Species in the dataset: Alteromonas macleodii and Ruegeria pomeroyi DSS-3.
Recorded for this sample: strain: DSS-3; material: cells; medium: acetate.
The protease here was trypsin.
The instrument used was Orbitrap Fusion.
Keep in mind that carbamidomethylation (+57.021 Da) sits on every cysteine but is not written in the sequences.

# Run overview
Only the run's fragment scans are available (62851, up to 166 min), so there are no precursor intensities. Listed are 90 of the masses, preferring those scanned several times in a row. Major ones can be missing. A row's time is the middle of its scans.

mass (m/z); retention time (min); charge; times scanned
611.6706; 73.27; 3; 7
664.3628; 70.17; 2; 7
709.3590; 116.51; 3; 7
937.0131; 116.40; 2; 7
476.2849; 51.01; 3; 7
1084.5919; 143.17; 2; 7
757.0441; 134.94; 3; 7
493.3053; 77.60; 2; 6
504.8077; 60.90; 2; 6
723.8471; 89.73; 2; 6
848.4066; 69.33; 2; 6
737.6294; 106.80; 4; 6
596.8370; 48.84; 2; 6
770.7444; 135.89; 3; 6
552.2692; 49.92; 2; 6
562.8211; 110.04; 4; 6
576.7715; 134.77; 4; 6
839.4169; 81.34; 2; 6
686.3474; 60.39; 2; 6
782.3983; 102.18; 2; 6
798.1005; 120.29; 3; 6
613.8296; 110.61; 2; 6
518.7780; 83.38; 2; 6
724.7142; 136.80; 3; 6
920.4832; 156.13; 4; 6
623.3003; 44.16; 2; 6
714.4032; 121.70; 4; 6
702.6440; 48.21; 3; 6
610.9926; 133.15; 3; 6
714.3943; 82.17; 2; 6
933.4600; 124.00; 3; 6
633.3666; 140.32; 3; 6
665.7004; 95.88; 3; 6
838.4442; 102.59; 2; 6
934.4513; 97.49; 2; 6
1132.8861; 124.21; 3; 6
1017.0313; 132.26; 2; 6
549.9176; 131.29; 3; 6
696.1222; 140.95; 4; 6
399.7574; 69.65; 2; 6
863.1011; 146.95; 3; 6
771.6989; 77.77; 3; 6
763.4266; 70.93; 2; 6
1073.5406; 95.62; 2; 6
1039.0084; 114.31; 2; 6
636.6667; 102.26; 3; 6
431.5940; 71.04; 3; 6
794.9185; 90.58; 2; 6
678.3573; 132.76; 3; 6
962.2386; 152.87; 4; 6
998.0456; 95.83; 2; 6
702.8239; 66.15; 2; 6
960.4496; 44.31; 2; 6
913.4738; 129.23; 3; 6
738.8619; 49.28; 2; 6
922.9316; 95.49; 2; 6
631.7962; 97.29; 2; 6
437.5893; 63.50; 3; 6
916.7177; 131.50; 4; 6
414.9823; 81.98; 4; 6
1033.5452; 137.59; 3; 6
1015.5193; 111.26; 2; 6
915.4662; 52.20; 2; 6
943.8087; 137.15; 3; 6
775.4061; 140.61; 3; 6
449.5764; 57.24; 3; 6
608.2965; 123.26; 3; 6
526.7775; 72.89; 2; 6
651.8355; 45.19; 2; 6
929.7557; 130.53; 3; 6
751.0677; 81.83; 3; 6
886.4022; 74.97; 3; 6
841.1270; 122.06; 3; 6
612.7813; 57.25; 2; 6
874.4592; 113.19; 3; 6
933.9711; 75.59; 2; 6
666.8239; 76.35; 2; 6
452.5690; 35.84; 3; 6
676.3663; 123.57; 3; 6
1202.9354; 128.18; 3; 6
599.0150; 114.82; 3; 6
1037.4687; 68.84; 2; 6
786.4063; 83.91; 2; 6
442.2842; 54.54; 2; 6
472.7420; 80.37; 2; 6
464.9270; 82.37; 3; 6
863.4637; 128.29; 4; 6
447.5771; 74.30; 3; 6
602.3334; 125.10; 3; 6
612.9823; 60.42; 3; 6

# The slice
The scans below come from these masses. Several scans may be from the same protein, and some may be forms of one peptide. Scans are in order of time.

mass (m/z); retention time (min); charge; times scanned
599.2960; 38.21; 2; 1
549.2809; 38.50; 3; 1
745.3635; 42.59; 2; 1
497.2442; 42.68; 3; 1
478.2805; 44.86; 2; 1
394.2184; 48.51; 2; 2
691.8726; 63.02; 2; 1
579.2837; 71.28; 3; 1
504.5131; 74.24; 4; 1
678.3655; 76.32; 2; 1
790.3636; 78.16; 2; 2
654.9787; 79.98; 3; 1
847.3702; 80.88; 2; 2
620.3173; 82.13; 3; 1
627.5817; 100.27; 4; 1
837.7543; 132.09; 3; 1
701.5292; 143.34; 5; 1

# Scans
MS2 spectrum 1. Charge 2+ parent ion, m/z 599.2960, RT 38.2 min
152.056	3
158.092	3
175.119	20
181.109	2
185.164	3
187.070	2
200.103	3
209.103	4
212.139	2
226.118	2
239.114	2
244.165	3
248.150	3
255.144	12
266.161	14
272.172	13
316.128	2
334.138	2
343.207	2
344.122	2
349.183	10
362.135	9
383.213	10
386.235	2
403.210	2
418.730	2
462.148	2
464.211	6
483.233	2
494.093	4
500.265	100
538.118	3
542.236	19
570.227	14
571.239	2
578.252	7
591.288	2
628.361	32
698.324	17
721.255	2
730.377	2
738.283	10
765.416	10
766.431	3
Identified fragments: 158.092 y1-NH3+; 175.119 y1+; 181.109 internal AH-CO; 209.103 internal AH; 255.144 y2-NH3+; 266.161 internal HK; 272.172 y2+; 334.138 a3+; 344.122 b3-H2O+; 362.135 b3+; 383.213 y6++; 403.210 y3+; 418.730 y7++; 483.233 y4-NH3+; 500.265 y4+; 542.236 a5+; 570.227 b5+; 628.361 y5+; 698.324 b6+; 765.416 y6+
Assignment: [Gln->pyro-Glu]-QSYAHKPMPR (99%)

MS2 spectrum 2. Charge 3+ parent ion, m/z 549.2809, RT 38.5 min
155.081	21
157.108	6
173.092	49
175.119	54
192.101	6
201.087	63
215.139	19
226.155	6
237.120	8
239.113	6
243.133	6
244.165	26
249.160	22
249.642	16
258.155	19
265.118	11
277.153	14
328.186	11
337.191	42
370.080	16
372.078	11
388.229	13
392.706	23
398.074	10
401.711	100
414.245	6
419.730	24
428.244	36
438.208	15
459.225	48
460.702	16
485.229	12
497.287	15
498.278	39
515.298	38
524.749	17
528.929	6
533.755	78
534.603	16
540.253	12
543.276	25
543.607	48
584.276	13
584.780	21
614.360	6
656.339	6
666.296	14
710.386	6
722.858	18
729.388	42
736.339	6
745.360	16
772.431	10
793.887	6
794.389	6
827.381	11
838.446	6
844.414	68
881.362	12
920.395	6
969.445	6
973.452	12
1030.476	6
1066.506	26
Identified fragments: 157.108 y1-H2O+; 175.119 y1+; 215.139 internal IT; 328.186 y6-H2O++; 337.191 y6++; 392.706 y7-H2O++; 401.711 y7++; 414.245 b4+; 459.225 y8++; 497.287 b5-H2O+; 498.278 y4-NH3+; 515.298 b5+; 543.276 precursor-H2O+++; 543.607 precursor-NH3+++; 614.360 b6+; 729.388 b7+; 745.360 y14++; 827.381 b8-NH3+; 844.414 b8+; 973.452 b9+; 1030.476 b10+
Assignment: RGSITVDDEGTPSRR (99%)

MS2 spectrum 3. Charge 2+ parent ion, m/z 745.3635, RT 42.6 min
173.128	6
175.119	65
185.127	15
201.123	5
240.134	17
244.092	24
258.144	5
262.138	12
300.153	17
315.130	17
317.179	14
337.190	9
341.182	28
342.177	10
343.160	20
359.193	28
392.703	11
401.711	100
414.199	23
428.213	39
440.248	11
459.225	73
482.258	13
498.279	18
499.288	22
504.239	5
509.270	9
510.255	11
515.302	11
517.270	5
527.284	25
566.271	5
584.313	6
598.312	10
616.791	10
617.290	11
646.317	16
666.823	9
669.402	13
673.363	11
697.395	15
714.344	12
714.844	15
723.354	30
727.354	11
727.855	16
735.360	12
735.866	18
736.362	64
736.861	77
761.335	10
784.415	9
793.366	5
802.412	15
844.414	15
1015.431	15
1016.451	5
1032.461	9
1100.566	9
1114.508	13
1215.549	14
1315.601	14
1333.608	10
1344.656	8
Identified fragments: none
Assignment: no reliable match
A peptide near this m/z would explain some peaks: ERGIQISTTNQDK (2+, m/z 745.38): 262.138 y2+; 504.239 y4+; 584.313 b5+; 697.395 b6+; 793.366 y7+; 1100.566 b10+

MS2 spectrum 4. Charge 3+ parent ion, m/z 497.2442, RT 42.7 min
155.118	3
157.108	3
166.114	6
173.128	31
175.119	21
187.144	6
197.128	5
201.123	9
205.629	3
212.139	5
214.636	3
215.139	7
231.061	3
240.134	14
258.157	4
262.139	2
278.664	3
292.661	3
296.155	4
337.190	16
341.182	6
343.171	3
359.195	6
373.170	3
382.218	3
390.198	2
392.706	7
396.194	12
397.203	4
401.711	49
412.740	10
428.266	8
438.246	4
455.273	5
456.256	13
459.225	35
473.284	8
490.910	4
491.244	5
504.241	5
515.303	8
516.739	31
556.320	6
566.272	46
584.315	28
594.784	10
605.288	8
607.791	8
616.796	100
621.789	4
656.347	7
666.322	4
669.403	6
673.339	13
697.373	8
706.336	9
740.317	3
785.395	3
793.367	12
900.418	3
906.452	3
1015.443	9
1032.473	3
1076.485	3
Against scan 2, the neutral mass is about 156.11 Da lighter. Recurring here: that scan's y1+, y6++, y7++ and y8++. Moved by the same mass: scan 2's b5+ to 359.195 (b4+ here).
Identified fragments: 157.108 y1-H2O+; 166.114 y2++; 173.128 internal SI-CO; 175.119 y1+; 187.144 internal IT-CO; 197.128 internal IT-H2O; 201.123 internal SI; 215.139 internal IT; 231.061 internal DD; 240.134 b3-H2O+; 258.157 y4++; 337.190 y6++; 341.182 b4-H2O+; 359.195 b4+; 392.706 y7-H2O++; 401.711 y7++; 459.225 y8++; 491.244 precursor-H2O+++; 515.303 y4+; 516.739 y9++; 566.272 y10++; 607.791 y11-H2O++; 616.796 y11++; 656.347 y6-NH3+; 673.339 y12++; 785.395 y7-NH3+; 900.418 y8-NH3+; 1015.443 y9-NH3+; 1032.473 y9+
Assignment: GSITVDDEGTPSRR (99%)
Another precursor seems to contribute: ERGIQISTTNQDK (3+, m/z 497.26): 262.139 y2+; 343.171 b3+; 390.198 y3+; 456.256 b4+; 504.241 y4+; 584.315 b5+; 605.288 y5+; 706.336 y6+; 793.367 y7+; 906.452 y8+

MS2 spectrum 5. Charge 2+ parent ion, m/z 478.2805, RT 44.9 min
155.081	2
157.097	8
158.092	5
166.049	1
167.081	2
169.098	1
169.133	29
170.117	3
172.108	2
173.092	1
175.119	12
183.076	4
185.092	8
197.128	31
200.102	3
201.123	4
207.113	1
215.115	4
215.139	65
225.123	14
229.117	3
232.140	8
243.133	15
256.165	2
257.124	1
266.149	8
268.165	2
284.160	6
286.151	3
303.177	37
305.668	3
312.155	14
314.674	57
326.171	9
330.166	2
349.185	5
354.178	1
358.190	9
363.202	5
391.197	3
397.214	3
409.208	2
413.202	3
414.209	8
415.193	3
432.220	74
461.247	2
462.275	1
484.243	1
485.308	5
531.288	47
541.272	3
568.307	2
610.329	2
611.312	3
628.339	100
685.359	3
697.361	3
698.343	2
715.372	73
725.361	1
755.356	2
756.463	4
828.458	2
Identified fragments: 172.108 a2+; 183.076 b2-NH3+; 200.102 b2+; 201.123 y2-NH3+; 257.124 b3+; 485.308 y5+; 568.307 b6+; 756.463 y8+
Assignment: AQGLTPAVAK (55%)
Another precursor seems to contribute: ELSPVEAGR (2+, m/z 479.25): 175.119 y1+; 232.140 y2+; 243.133 b2+; 303.177 y3+; 330.166 b3+; 432.220 y4+; 531.288 y5+; 628.339 y6+; 715.372 y7+; 828.458 y8+

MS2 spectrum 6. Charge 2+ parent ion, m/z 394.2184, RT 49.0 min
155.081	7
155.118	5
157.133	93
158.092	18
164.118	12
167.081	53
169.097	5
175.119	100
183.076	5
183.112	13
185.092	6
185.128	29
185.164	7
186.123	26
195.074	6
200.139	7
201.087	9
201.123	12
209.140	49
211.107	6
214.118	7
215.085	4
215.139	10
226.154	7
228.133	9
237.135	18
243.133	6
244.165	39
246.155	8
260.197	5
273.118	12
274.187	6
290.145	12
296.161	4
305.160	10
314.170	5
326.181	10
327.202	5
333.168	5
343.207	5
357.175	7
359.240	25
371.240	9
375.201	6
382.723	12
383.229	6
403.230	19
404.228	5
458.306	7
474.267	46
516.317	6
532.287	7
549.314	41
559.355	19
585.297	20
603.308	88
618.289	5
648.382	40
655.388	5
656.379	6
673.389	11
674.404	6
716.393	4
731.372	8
Identified fragments: 157.133 a2+; 158.092 y1-NH3+; 175.119 y1+; 183.076 internal EA-H2O; 185.128 b2+; 201.087 internal EA; 215.139 internal LE-CO; 243.133 internal LE; 273.118 y2-NH3+; 290.145 y2+; 296.161 b3-H2O+; 314.170 b3+; 403.230 y3+; 474.267 y4+; 585.297 y5-H2O+; 603.308 y5+; 716.393 y6+
Assignment: ALEALDR (45%); or AIEALDR (45%)
The sequence fits with Ile and with Leu.

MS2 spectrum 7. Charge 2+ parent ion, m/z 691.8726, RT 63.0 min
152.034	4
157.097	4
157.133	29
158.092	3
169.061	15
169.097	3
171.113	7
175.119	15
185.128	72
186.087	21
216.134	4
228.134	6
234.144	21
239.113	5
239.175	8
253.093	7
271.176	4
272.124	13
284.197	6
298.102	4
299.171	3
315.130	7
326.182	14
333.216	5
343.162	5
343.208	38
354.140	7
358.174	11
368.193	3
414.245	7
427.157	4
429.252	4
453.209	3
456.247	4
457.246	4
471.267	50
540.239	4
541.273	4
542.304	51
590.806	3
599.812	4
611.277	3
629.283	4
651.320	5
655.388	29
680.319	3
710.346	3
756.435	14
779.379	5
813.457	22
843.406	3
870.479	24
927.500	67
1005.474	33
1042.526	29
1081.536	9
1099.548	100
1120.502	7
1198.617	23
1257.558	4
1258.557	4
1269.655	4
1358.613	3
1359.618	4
Identified fragments: 157.097 internal VG; 157.133 a2+; 158.092 y1-NH3+; 169.097 internal AP; 171.113 internal AV; 175.119 y1+; 185.128 b2+; 228.134 internal AVG; 272.124 internal VGD; 284.197 b3+; 326.182 y3-NH3+; 343.162 internal AVGD; 343.208 y3+; 414.245 y4+; 456.247 b5+; 471.267 y5+; 541.273 y13-H2O++; 542.304 y6+; 590.806 y14-H2O++; 599.812 y14++; 655.388 y7+; 710.346 b9-H2O+; 756.435 y8+; 813.457 y9+; 870.479 y10+; 927.500 y11+; 1042.526 y12+; 1081.536 y13-H2O+; 1099.548 y13+; 1198.617 y14+; 1269.655 y15+
Assignment: LAVGDGGGTLAGAPAR (99%)
Another precursor seems to contribute: GQEAGGIVTHDPEQGFNSAR (3+, m/z 690.66): 186.087 b2+; 315.130 b3+; 651.320 y6+; 779.379 y7+; 1005.474 y9+; 1120.502 y10+; 1257.558 y11+; 1358.613 y12+

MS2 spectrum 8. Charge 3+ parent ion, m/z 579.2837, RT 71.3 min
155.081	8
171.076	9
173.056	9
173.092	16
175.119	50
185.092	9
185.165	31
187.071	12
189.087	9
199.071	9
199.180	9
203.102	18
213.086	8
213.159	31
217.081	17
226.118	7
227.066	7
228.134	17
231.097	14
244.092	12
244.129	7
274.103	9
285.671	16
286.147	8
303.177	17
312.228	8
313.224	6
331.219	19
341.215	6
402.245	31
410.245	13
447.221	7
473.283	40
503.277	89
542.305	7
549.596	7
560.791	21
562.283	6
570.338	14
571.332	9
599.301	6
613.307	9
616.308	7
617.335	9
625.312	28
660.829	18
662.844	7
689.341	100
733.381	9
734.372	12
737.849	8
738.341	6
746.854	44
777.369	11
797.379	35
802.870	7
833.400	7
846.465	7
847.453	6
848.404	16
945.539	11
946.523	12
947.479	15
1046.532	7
Identified fragments: 155.081 internal AT-H2O; 173.056 internal DG; 173.092 internal AT; 175.119 y1+; 187.071 internal GE; 189.087 internal TD-CO; 199.071 internal TD-H2O; 217.081 internal TD; 226.118 b3-H2O+; 244.092 internal DGA; 244.129 b3+; 274.103 internal TDG; 331.219 y2+; 410.245 y6++; 447.221 internal GELF; 503.277 y8++; 542.305 y4-NH3+; 560.791 y9++; 616.308 y10-H2O++; 625.312 y10++; 660.829 y11++; 689.341 y12++; 737.849 y13-H2O++; 738.341 y13-NH3++; 746.854 y13++; 797.379 y14++
Assignment: AATDGAEDGELFVERR (90%)

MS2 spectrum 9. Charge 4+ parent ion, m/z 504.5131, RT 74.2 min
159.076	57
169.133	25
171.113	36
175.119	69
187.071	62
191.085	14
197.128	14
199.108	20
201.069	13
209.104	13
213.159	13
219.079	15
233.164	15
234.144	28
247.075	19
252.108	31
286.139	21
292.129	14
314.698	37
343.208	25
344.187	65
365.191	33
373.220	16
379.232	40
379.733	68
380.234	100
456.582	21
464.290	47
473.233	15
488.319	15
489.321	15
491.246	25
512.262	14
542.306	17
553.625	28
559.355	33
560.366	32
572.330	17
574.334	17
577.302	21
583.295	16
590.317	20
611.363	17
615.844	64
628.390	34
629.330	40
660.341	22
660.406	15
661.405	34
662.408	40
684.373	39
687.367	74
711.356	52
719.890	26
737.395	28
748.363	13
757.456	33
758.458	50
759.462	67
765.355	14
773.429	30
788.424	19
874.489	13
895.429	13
Identified fragments: 159.076 a2+; 175.119 y1+; 187.071 b2+; 286.139 b3+; 292.129 internal AGY; 314.698 y5++; 456.582 y12+++; 464.290 y8++; 553.625 y15+++; 572.330 y10++; 577.302 y16+++; 611.363 y5-NH3+; 615.844 y11++; 628.390 y5+; 684.373 y12++; 719.890 y13++
Assignment: GEVAGYAHSTDVSIPSLRR (99%)

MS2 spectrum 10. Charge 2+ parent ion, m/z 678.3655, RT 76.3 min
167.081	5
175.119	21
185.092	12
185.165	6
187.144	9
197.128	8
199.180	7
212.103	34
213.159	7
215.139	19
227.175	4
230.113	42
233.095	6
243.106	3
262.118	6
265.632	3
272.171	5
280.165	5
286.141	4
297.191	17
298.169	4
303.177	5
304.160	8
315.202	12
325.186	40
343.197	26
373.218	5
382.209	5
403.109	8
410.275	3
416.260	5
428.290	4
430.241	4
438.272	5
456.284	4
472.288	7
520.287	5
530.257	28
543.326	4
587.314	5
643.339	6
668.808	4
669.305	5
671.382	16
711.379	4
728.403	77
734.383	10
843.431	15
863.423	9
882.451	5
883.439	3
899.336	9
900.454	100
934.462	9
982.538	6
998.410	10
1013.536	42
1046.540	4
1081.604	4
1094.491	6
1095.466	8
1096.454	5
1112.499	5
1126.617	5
Identified fragments: 167.081 internal PS-H2O; 175.119 y1+; 185.092 internal PS; 187.144 internal TL-CO; 197.128 internal TL-H2O; 199.180 internal LI-CO; 212.103 b3-H2O+; 215.139 internal TL; 227.175 internal LI; 230.113 b3+; 286.141 internal IGD; 303.177 y2+; 315.202 a4+; 325.186 b4-H2O+; 343.197 b4+; 416.260 y3+; 438.272 b5-H2O+; 456.284 b5+; 671.382 y6+; 711.379 y7-NH3+; 728.403 y7+; 843.431 y8+; 900.454 y9+; 1013.536 y10+; 1126.617 y11+
Assignment: GATLIGDGPSALQR (99%)
Another precursor seems to contribute: TDETHDEAVFNQIPEER (3+, m/z 677.31): 304.160 y2+; 530.257 y4+; 643.339 y5+; 899.336 b8+; 998.410 b9+

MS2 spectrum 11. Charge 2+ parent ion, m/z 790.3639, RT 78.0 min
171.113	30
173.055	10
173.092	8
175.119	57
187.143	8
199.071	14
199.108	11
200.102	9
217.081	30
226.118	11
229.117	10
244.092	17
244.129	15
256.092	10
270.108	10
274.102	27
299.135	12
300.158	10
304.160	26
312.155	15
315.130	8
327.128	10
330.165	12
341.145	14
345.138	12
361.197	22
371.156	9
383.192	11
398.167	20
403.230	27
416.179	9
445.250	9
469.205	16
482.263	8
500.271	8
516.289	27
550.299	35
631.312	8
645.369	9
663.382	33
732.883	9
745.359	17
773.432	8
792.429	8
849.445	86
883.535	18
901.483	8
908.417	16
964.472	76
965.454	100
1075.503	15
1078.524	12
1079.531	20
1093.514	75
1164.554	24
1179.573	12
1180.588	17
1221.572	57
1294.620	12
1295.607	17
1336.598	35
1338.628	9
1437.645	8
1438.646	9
Identified fragments: 173.055 internal DG; 173.092 internal AT; 175.119 y1+; 199.071 internal TD-H2O; 217.081 internal TD; 226.118 b3-H2O+; 229.117 internal VE; 244.092 internal DGA; 244.129 b3+; 256.092 internal TDG-H2O; 274.102 internal TDG; 304.160 y2+; 341.145 b4-H2O+; 345.138 internal ATDG; 398.167 b5-H2O+; 403.230 y3+; 416.179 b5+; 469.205 b6-H2O+; 550.299 y4+; 645.369 y5-H2O+; 663.382 y5+; 792.429 y6+; 849.445 y7+; 964.472 y8+; 1075.503 y9-H2O+; 1093.514 y9+; 1164.554 y10+; 1221.572 y11+; 1336.598 y12+; 1437.645 y13+; 1438.646 y13+ M+1
Assignment: AATDGAEDGELFVER (99%)
Another precursor seems to contribute: VALDTIGYNDAGNVR (2+, m/z 789.40): 171.113 b2+; 445.250 y4+; 500.271 b5+; 516.289 y5+; 631.312 y6+; 745.359 y7+; 908.417 y8+; 1078.524 y10+; 1179.573 y11+

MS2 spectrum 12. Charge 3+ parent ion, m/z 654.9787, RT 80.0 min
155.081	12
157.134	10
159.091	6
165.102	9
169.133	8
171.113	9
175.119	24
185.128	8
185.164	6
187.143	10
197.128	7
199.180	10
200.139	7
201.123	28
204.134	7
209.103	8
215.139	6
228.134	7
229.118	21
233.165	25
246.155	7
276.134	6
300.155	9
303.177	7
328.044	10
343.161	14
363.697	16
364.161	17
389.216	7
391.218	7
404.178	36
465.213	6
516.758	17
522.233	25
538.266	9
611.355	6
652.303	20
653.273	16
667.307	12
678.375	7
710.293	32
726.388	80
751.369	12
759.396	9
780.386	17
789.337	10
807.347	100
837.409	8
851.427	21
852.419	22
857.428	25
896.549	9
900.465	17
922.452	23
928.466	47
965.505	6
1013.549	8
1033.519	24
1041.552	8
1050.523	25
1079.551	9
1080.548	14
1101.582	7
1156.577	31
Identified fragments: 155.081 internal PG; 157.134 internal AL-CO; 171.113 internal GL; 185.128 internal AL; 204.134 y2+; 228.134 internal GLG; 300.155 internal ALD; 363.697 b7++; 364.161 y3+; 404.178 y8++; 465.213 y4+; 522.233 y5+; 611.355 b6+; 653.273 y6+; 710.293 y7+; 726.388 b7+; 789.337 y8-H2O+; 807.347 y8+; 857.428 b8+; 900.465 a9+; 928.466 b9+; 1013.549 a10+; 1041.552 b10+; 1156.577 b11+
Assignment: IRGLGNDMALDPGMGTCGK (99%)
Another precursor seems to contribute: DINLTVYQGER (2+, m/z 654.33): 175.119 y1+; 229.118 b2+; 343.161 b3+; 652.303 y5+; 751.369 y6+; 852.419 y7+; 965.505 y8+; 1079.551 y9+

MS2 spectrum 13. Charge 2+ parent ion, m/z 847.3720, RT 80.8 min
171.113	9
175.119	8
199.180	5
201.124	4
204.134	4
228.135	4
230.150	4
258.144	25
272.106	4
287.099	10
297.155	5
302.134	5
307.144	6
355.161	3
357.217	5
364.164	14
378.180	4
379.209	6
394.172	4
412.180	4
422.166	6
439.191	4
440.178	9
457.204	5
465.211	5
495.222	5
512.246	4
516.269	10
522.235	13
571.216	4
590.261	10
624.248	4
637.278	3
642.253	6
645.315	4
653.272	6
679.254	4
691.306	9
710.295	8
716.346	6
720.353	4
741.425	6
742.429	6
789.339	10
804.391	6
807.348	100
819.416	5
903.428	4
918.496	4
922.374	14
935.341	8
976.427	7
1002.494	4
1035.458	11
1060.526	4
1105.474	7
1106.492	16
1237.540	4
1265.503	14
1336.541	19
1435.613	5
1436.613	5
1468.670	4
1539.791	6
Relative to scan 12, this peptide measures about 269.18 Da lighter. Shared peaks include scan 12's y2+, y3+, y4+, y5+, y6+, y7+ and y8+. Moved by the same mass: that scan's b7+ to 457.204 (b5+ here).
Identified fragments: 171.113 b2+; 204.134 y2+; 228.135 b3+; 287.099 internal GND; 364.164 y3+; 439.191 b5-H2O+; 440.178 b5-NH3+; 457.204 b5+; 465.211 y4+; 522.235 y5+; 571.216 b6-NH3+; 642.253 b7-NH3+; 653.272 y6+; 710.295 y7+; 789.339 y8-H2O+; 807.348 y8+; 922.374 y9+; 1035.458 y10+; 1106.492 y11+; 1237.540 y12+
Assignment: GLGNDMALDPGMGTCGK (99%)
Another precursor seems to contribute: SGIVACEEMAEHGFR (2+, m/z 846.88): 175.119 y1+; 258.144 b3+; 379.209 y3+; 516.269 y4+; 716.346 y6+; 976.427 y8+; 1105.474 y9+; 1265.503 y10+; 1336.541 y11+; 1435.613 y12+

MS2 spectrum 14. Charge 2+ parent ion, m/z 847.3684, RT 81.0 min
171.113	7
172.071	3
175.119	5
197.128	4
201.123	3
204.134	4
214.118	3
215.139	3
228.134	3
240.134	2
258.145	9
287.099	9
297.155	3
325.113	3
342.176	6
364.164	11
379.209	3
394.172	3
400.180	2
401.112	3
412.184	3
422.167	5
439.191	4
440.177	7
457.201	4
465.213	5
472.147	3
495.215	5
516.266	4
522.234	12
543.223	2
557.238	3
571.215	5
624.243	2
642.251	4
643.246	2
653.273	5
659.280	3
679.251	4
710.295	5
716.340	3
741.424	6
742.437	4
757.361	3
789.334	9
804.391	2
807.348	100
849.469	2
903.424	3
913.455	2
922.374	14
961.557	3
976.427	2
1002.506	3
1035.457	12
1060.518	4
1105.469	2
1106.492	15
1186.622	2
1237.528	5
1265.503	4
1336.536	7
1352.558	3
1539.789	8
The same precursor as scan 13 and at about the same time. The peaks in common include scan 13's y5+, y6+, y7+, y8+, y9+, y10+, y11+ and y12+.
Identified fragments: 171.113 b2+; 172.071 internal GN; 204.134 y2+; 228.134 b3+; 287.099 internal GND; 342.176 b4+; 364.164 y3+; 400.180 internal LGND; 439.191 b5-H2O+; 440.177 b5-NH3+; 457.201 b5+; 465.213 y4+; 522.234 y5+; 571.215 b6-NH3+; 642.251 b7-NH3+; 653.273 y6+; 659.280 b7+; 710.295 y7+; 789.334 y8-H2O+; 807.348 y8+; 922.374 y9+; 1035.457 y10+; 1106.492 y11+; 1237.528 y12+; 1352.558 y13+
Assignment: GLGNDMALDPGMGTCGK (99%)
Another precursor seems to contribute: SGIVACEEMAEHGFR (2+, m/z 846.88): 175.119 y1+; 258.145 b3+; 379.209 y3+; 516.266 y4+; 976.427 y8+; 1105.469 y9+; 1265.503 y10+; 1336.536 y11+

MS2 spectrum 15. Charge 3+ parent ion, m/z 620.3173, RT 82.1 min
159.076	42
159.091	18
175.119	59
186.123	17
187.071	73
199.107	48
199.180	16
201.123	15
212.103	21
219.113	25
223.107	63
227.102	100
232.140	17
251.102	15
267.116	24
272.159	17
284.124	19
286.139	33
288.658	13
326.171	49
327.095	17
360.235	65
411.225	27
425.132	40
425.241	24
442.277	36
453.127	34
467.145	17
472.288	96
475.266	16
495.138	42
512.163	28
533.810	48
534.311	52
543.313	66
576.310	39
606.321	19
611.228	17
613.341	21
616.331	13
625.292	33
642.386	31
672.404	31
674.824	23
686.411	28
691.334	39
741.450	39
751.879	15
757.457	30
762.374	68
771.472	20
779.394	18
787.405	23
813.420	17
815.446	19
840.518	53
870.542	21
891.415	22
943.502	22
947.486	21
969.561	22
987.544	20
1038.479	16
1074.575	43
Relative to scan 9, this peptide measures about 156.09 Da lighter. Shared peaks include that scan's b2+, b3+ and y1+. Moved by the same mass, divided by the ion's charge: that scan's y5+ to 472.288 (y4+ here), y12++ to 606.321 (y11++ here).
Identified fragments: 159.076 a2+; 175.119 y1+; 187.071 b2+; 286.139 b3+; 472.288 y4+; 606.321 y11++; 672.404 y6+; 751.879 y14++; 771.472 y7+; 787.405 y15++; 987.544 y9+; 1074.575 y10+
Assignment: GEVAGYAHSTDVSIPSLR (90%)
Another precursor seems to contribute: TAPEVVVPDALK (2+, m/z 619.85): 543.313 y5+; 642.386 y6+; 741.450 y7+; 840.518 y8+; 969.561 y9+

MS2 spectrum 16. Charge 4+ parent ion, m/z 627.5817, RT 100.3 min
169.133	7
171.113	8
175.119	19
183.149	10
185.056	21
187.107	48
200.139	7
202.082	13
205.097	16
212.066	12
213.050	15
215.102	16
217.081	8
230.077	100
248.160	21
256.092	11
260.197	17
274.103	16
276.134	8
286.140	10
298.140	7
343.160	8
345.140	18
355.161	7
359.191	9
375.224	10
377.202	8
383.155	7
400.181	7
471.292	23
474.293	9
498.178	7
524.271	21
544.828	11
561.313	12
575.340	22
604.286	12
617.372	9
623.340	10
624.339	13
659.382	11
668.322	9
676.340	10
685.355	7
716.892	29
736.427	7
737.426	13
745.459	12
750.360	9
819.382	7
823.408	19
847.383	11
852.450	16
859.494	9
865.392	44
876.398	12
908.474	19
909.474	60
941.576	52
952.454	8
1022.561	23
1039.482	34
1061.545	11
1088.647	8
Identified fragments: 175.119 y1+; 256.092 internal DSA-H2O; 274.103 internal DSA; 345.140 internal DSAA; 471.292 y8++; 544.828 y9++; 659.382 y12++; 716.892 y13++; 745.459 y6+; 750.360 b6+; 847.383 b7-H2O+; 865.392 b7+; 941.576 y8+; 1088.647 y9+
Assignment: KLYTEDDPIDSAAFPVKVETLR (90%)
Another precursor seems to contribute: VADNITAMSDGNLTVDLK (3+, m/z 626.32): 171.113 b2+; 260.197 y2+; 286.140 b3+; 375.224 y3+; 400.181 b4+; 474.293 y4+; 575.340 y5+; 685.355 b7+; 859.494 y8+; 1061.545 y10+

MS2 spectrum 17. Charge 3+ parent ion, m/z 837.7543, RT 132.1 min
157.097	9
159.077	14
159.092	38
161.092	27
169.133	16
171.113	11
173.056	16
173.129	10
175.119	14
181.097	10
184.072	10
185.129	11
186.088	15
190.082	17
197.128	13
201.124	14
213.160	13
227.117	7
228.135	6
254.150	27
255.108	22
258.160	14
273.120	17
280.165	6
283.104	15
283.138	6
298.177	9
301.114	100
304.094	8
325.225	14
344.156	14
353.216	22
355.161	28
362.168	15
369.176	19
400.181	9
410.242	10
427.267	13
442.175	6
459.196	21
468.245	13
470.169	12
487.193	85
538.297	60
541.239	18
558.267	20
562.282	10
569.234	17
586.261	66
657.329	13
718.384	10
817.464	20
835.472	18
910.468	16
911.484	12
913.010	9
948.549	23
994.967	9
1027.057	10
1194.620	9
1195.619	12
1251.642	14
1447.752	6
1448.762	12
Identified fragments: 159.092 immonium W; 161.092 y2+; 173.056 b2+; 254.150 internal PVG; 273.120 a3+; 280.165 internal PTV-H2O; 283.104 b3-H2O+; 283.138 internal GQP; 298.177 internal PTV; 301.114 b3+; 304.094 internal MDG; 344.156 y5-H2O+; 353.216 internal VPVG; 362.168 y5+; 410.242 internal PVGVG; 459.196 a4+; 470.169 b4-NH3+; 487.193 b4+; 538.297 internal PVGVGQ; 558.267 a5+; 562.282 y7+; 569.234 b5-NH3+; 586.261 b5+; 657.329 internal PTVLMD
Assignment: DGQWVPVGVGQPTVLMDGLTVGGSAA (90%)

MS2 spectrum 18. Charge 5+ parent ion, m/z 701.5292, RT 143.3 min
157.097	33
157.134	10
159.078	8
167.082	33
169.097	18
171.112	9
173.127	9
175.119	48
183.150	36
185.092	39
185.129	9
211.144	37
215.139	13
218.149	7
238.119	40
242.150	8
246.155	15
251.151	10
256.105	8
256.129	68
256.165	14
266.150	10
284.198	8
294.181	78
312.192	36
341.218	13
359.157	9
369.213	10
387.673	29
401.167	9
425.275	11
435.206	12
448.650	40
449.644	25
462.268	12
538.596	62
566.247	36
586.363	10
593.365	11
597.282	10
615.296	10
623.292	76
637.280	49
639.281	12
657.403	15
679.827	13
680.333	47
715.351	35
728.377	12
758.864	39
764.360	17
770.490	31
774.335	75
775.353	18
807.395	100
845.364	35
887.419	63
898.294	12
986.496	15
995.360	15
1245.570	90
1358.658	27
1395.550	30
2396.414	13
Identified fragments: none
Assignment: no peptide assigned

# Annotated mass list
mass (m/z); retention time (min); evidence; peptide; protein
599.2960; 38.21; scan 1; [Gln->pyro-Glu]-QSYAHKPMPR; TldD/PmbA family protein (Q5LNX6)
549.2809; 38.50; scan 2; RGSITVDDEGTPSRR; TldD/PmbA family protein (Q5LNX6)
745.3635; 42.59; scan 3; not assigned; -
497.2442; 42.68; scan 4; GSITVDDEGTPSRR; TldD/PmbA family protein (Q5LNX6)
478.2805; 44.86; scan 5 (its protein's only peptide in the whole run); AQGLTPAVAK (uncertain); Sulphotransferase Stf0 domain-containing protein (Q5LMZ2), if the peptide is right (rests on one peptide)
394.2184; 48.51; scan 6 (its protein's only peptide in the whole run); ALEALDR (I or L uncertain); Transcriptional regulator, LysR family (Q5LS16) (rests on one peptide)
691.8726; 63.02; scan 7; LAVGDGGGTLAGAPAR; TldD/PmbA family protein (Q5LNX6)
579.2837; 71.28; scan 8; AATDGAEDGELFVERR; TldD/PmbA family protein (Q5LNX6)
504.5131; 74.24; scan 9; GEVAGYAHSTDVSIPSLRR; TldD/PmbA family protein (Q5LNX6)
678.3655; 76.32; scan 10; GATLIGDGPSALQR; TldD/PmbA family protein (Q5LNX6)
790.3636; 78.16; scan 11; AATDGAEDGELFVER; TldD/PmbA family protein (Q5LNX6)
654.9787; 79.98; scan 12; IRGLGNDMALDPGMGTCGK; TldD/PmbA family protein (Q5LNX6)
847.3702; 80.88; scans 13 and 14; GLGNDMALDPGMGTCGK; TldD/PmbA family protein (Q5LNX6)
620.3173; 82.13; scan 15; GEVAGYAHSTDVSIPSLR; TldD/PmbA family protein (Q5LNX6)
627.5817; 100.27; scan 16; KLYTEDDPIDSAAFPVKVETLR; TldD/PmbA family protein (Q5LNX6)
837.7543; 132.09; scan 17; DGQWVPVGVGQPTVLMDGLTVGGSAA; TldD/PmbA family protein (Q5LNX6)
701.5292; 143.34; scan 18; not assigned; -

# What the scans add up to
- Scans 1, 2, 4, 7, 8, 9, 10, 11, 12, 13, 14, 15, 16 and 17: 13 peptides of TldD/PmbA family protein (SPO3077, Q5LNX6). These scans cover residues 24-39, 69-87, 94-109, 113-134, 297-311, 344-353 and 415-473 of its 473 residues.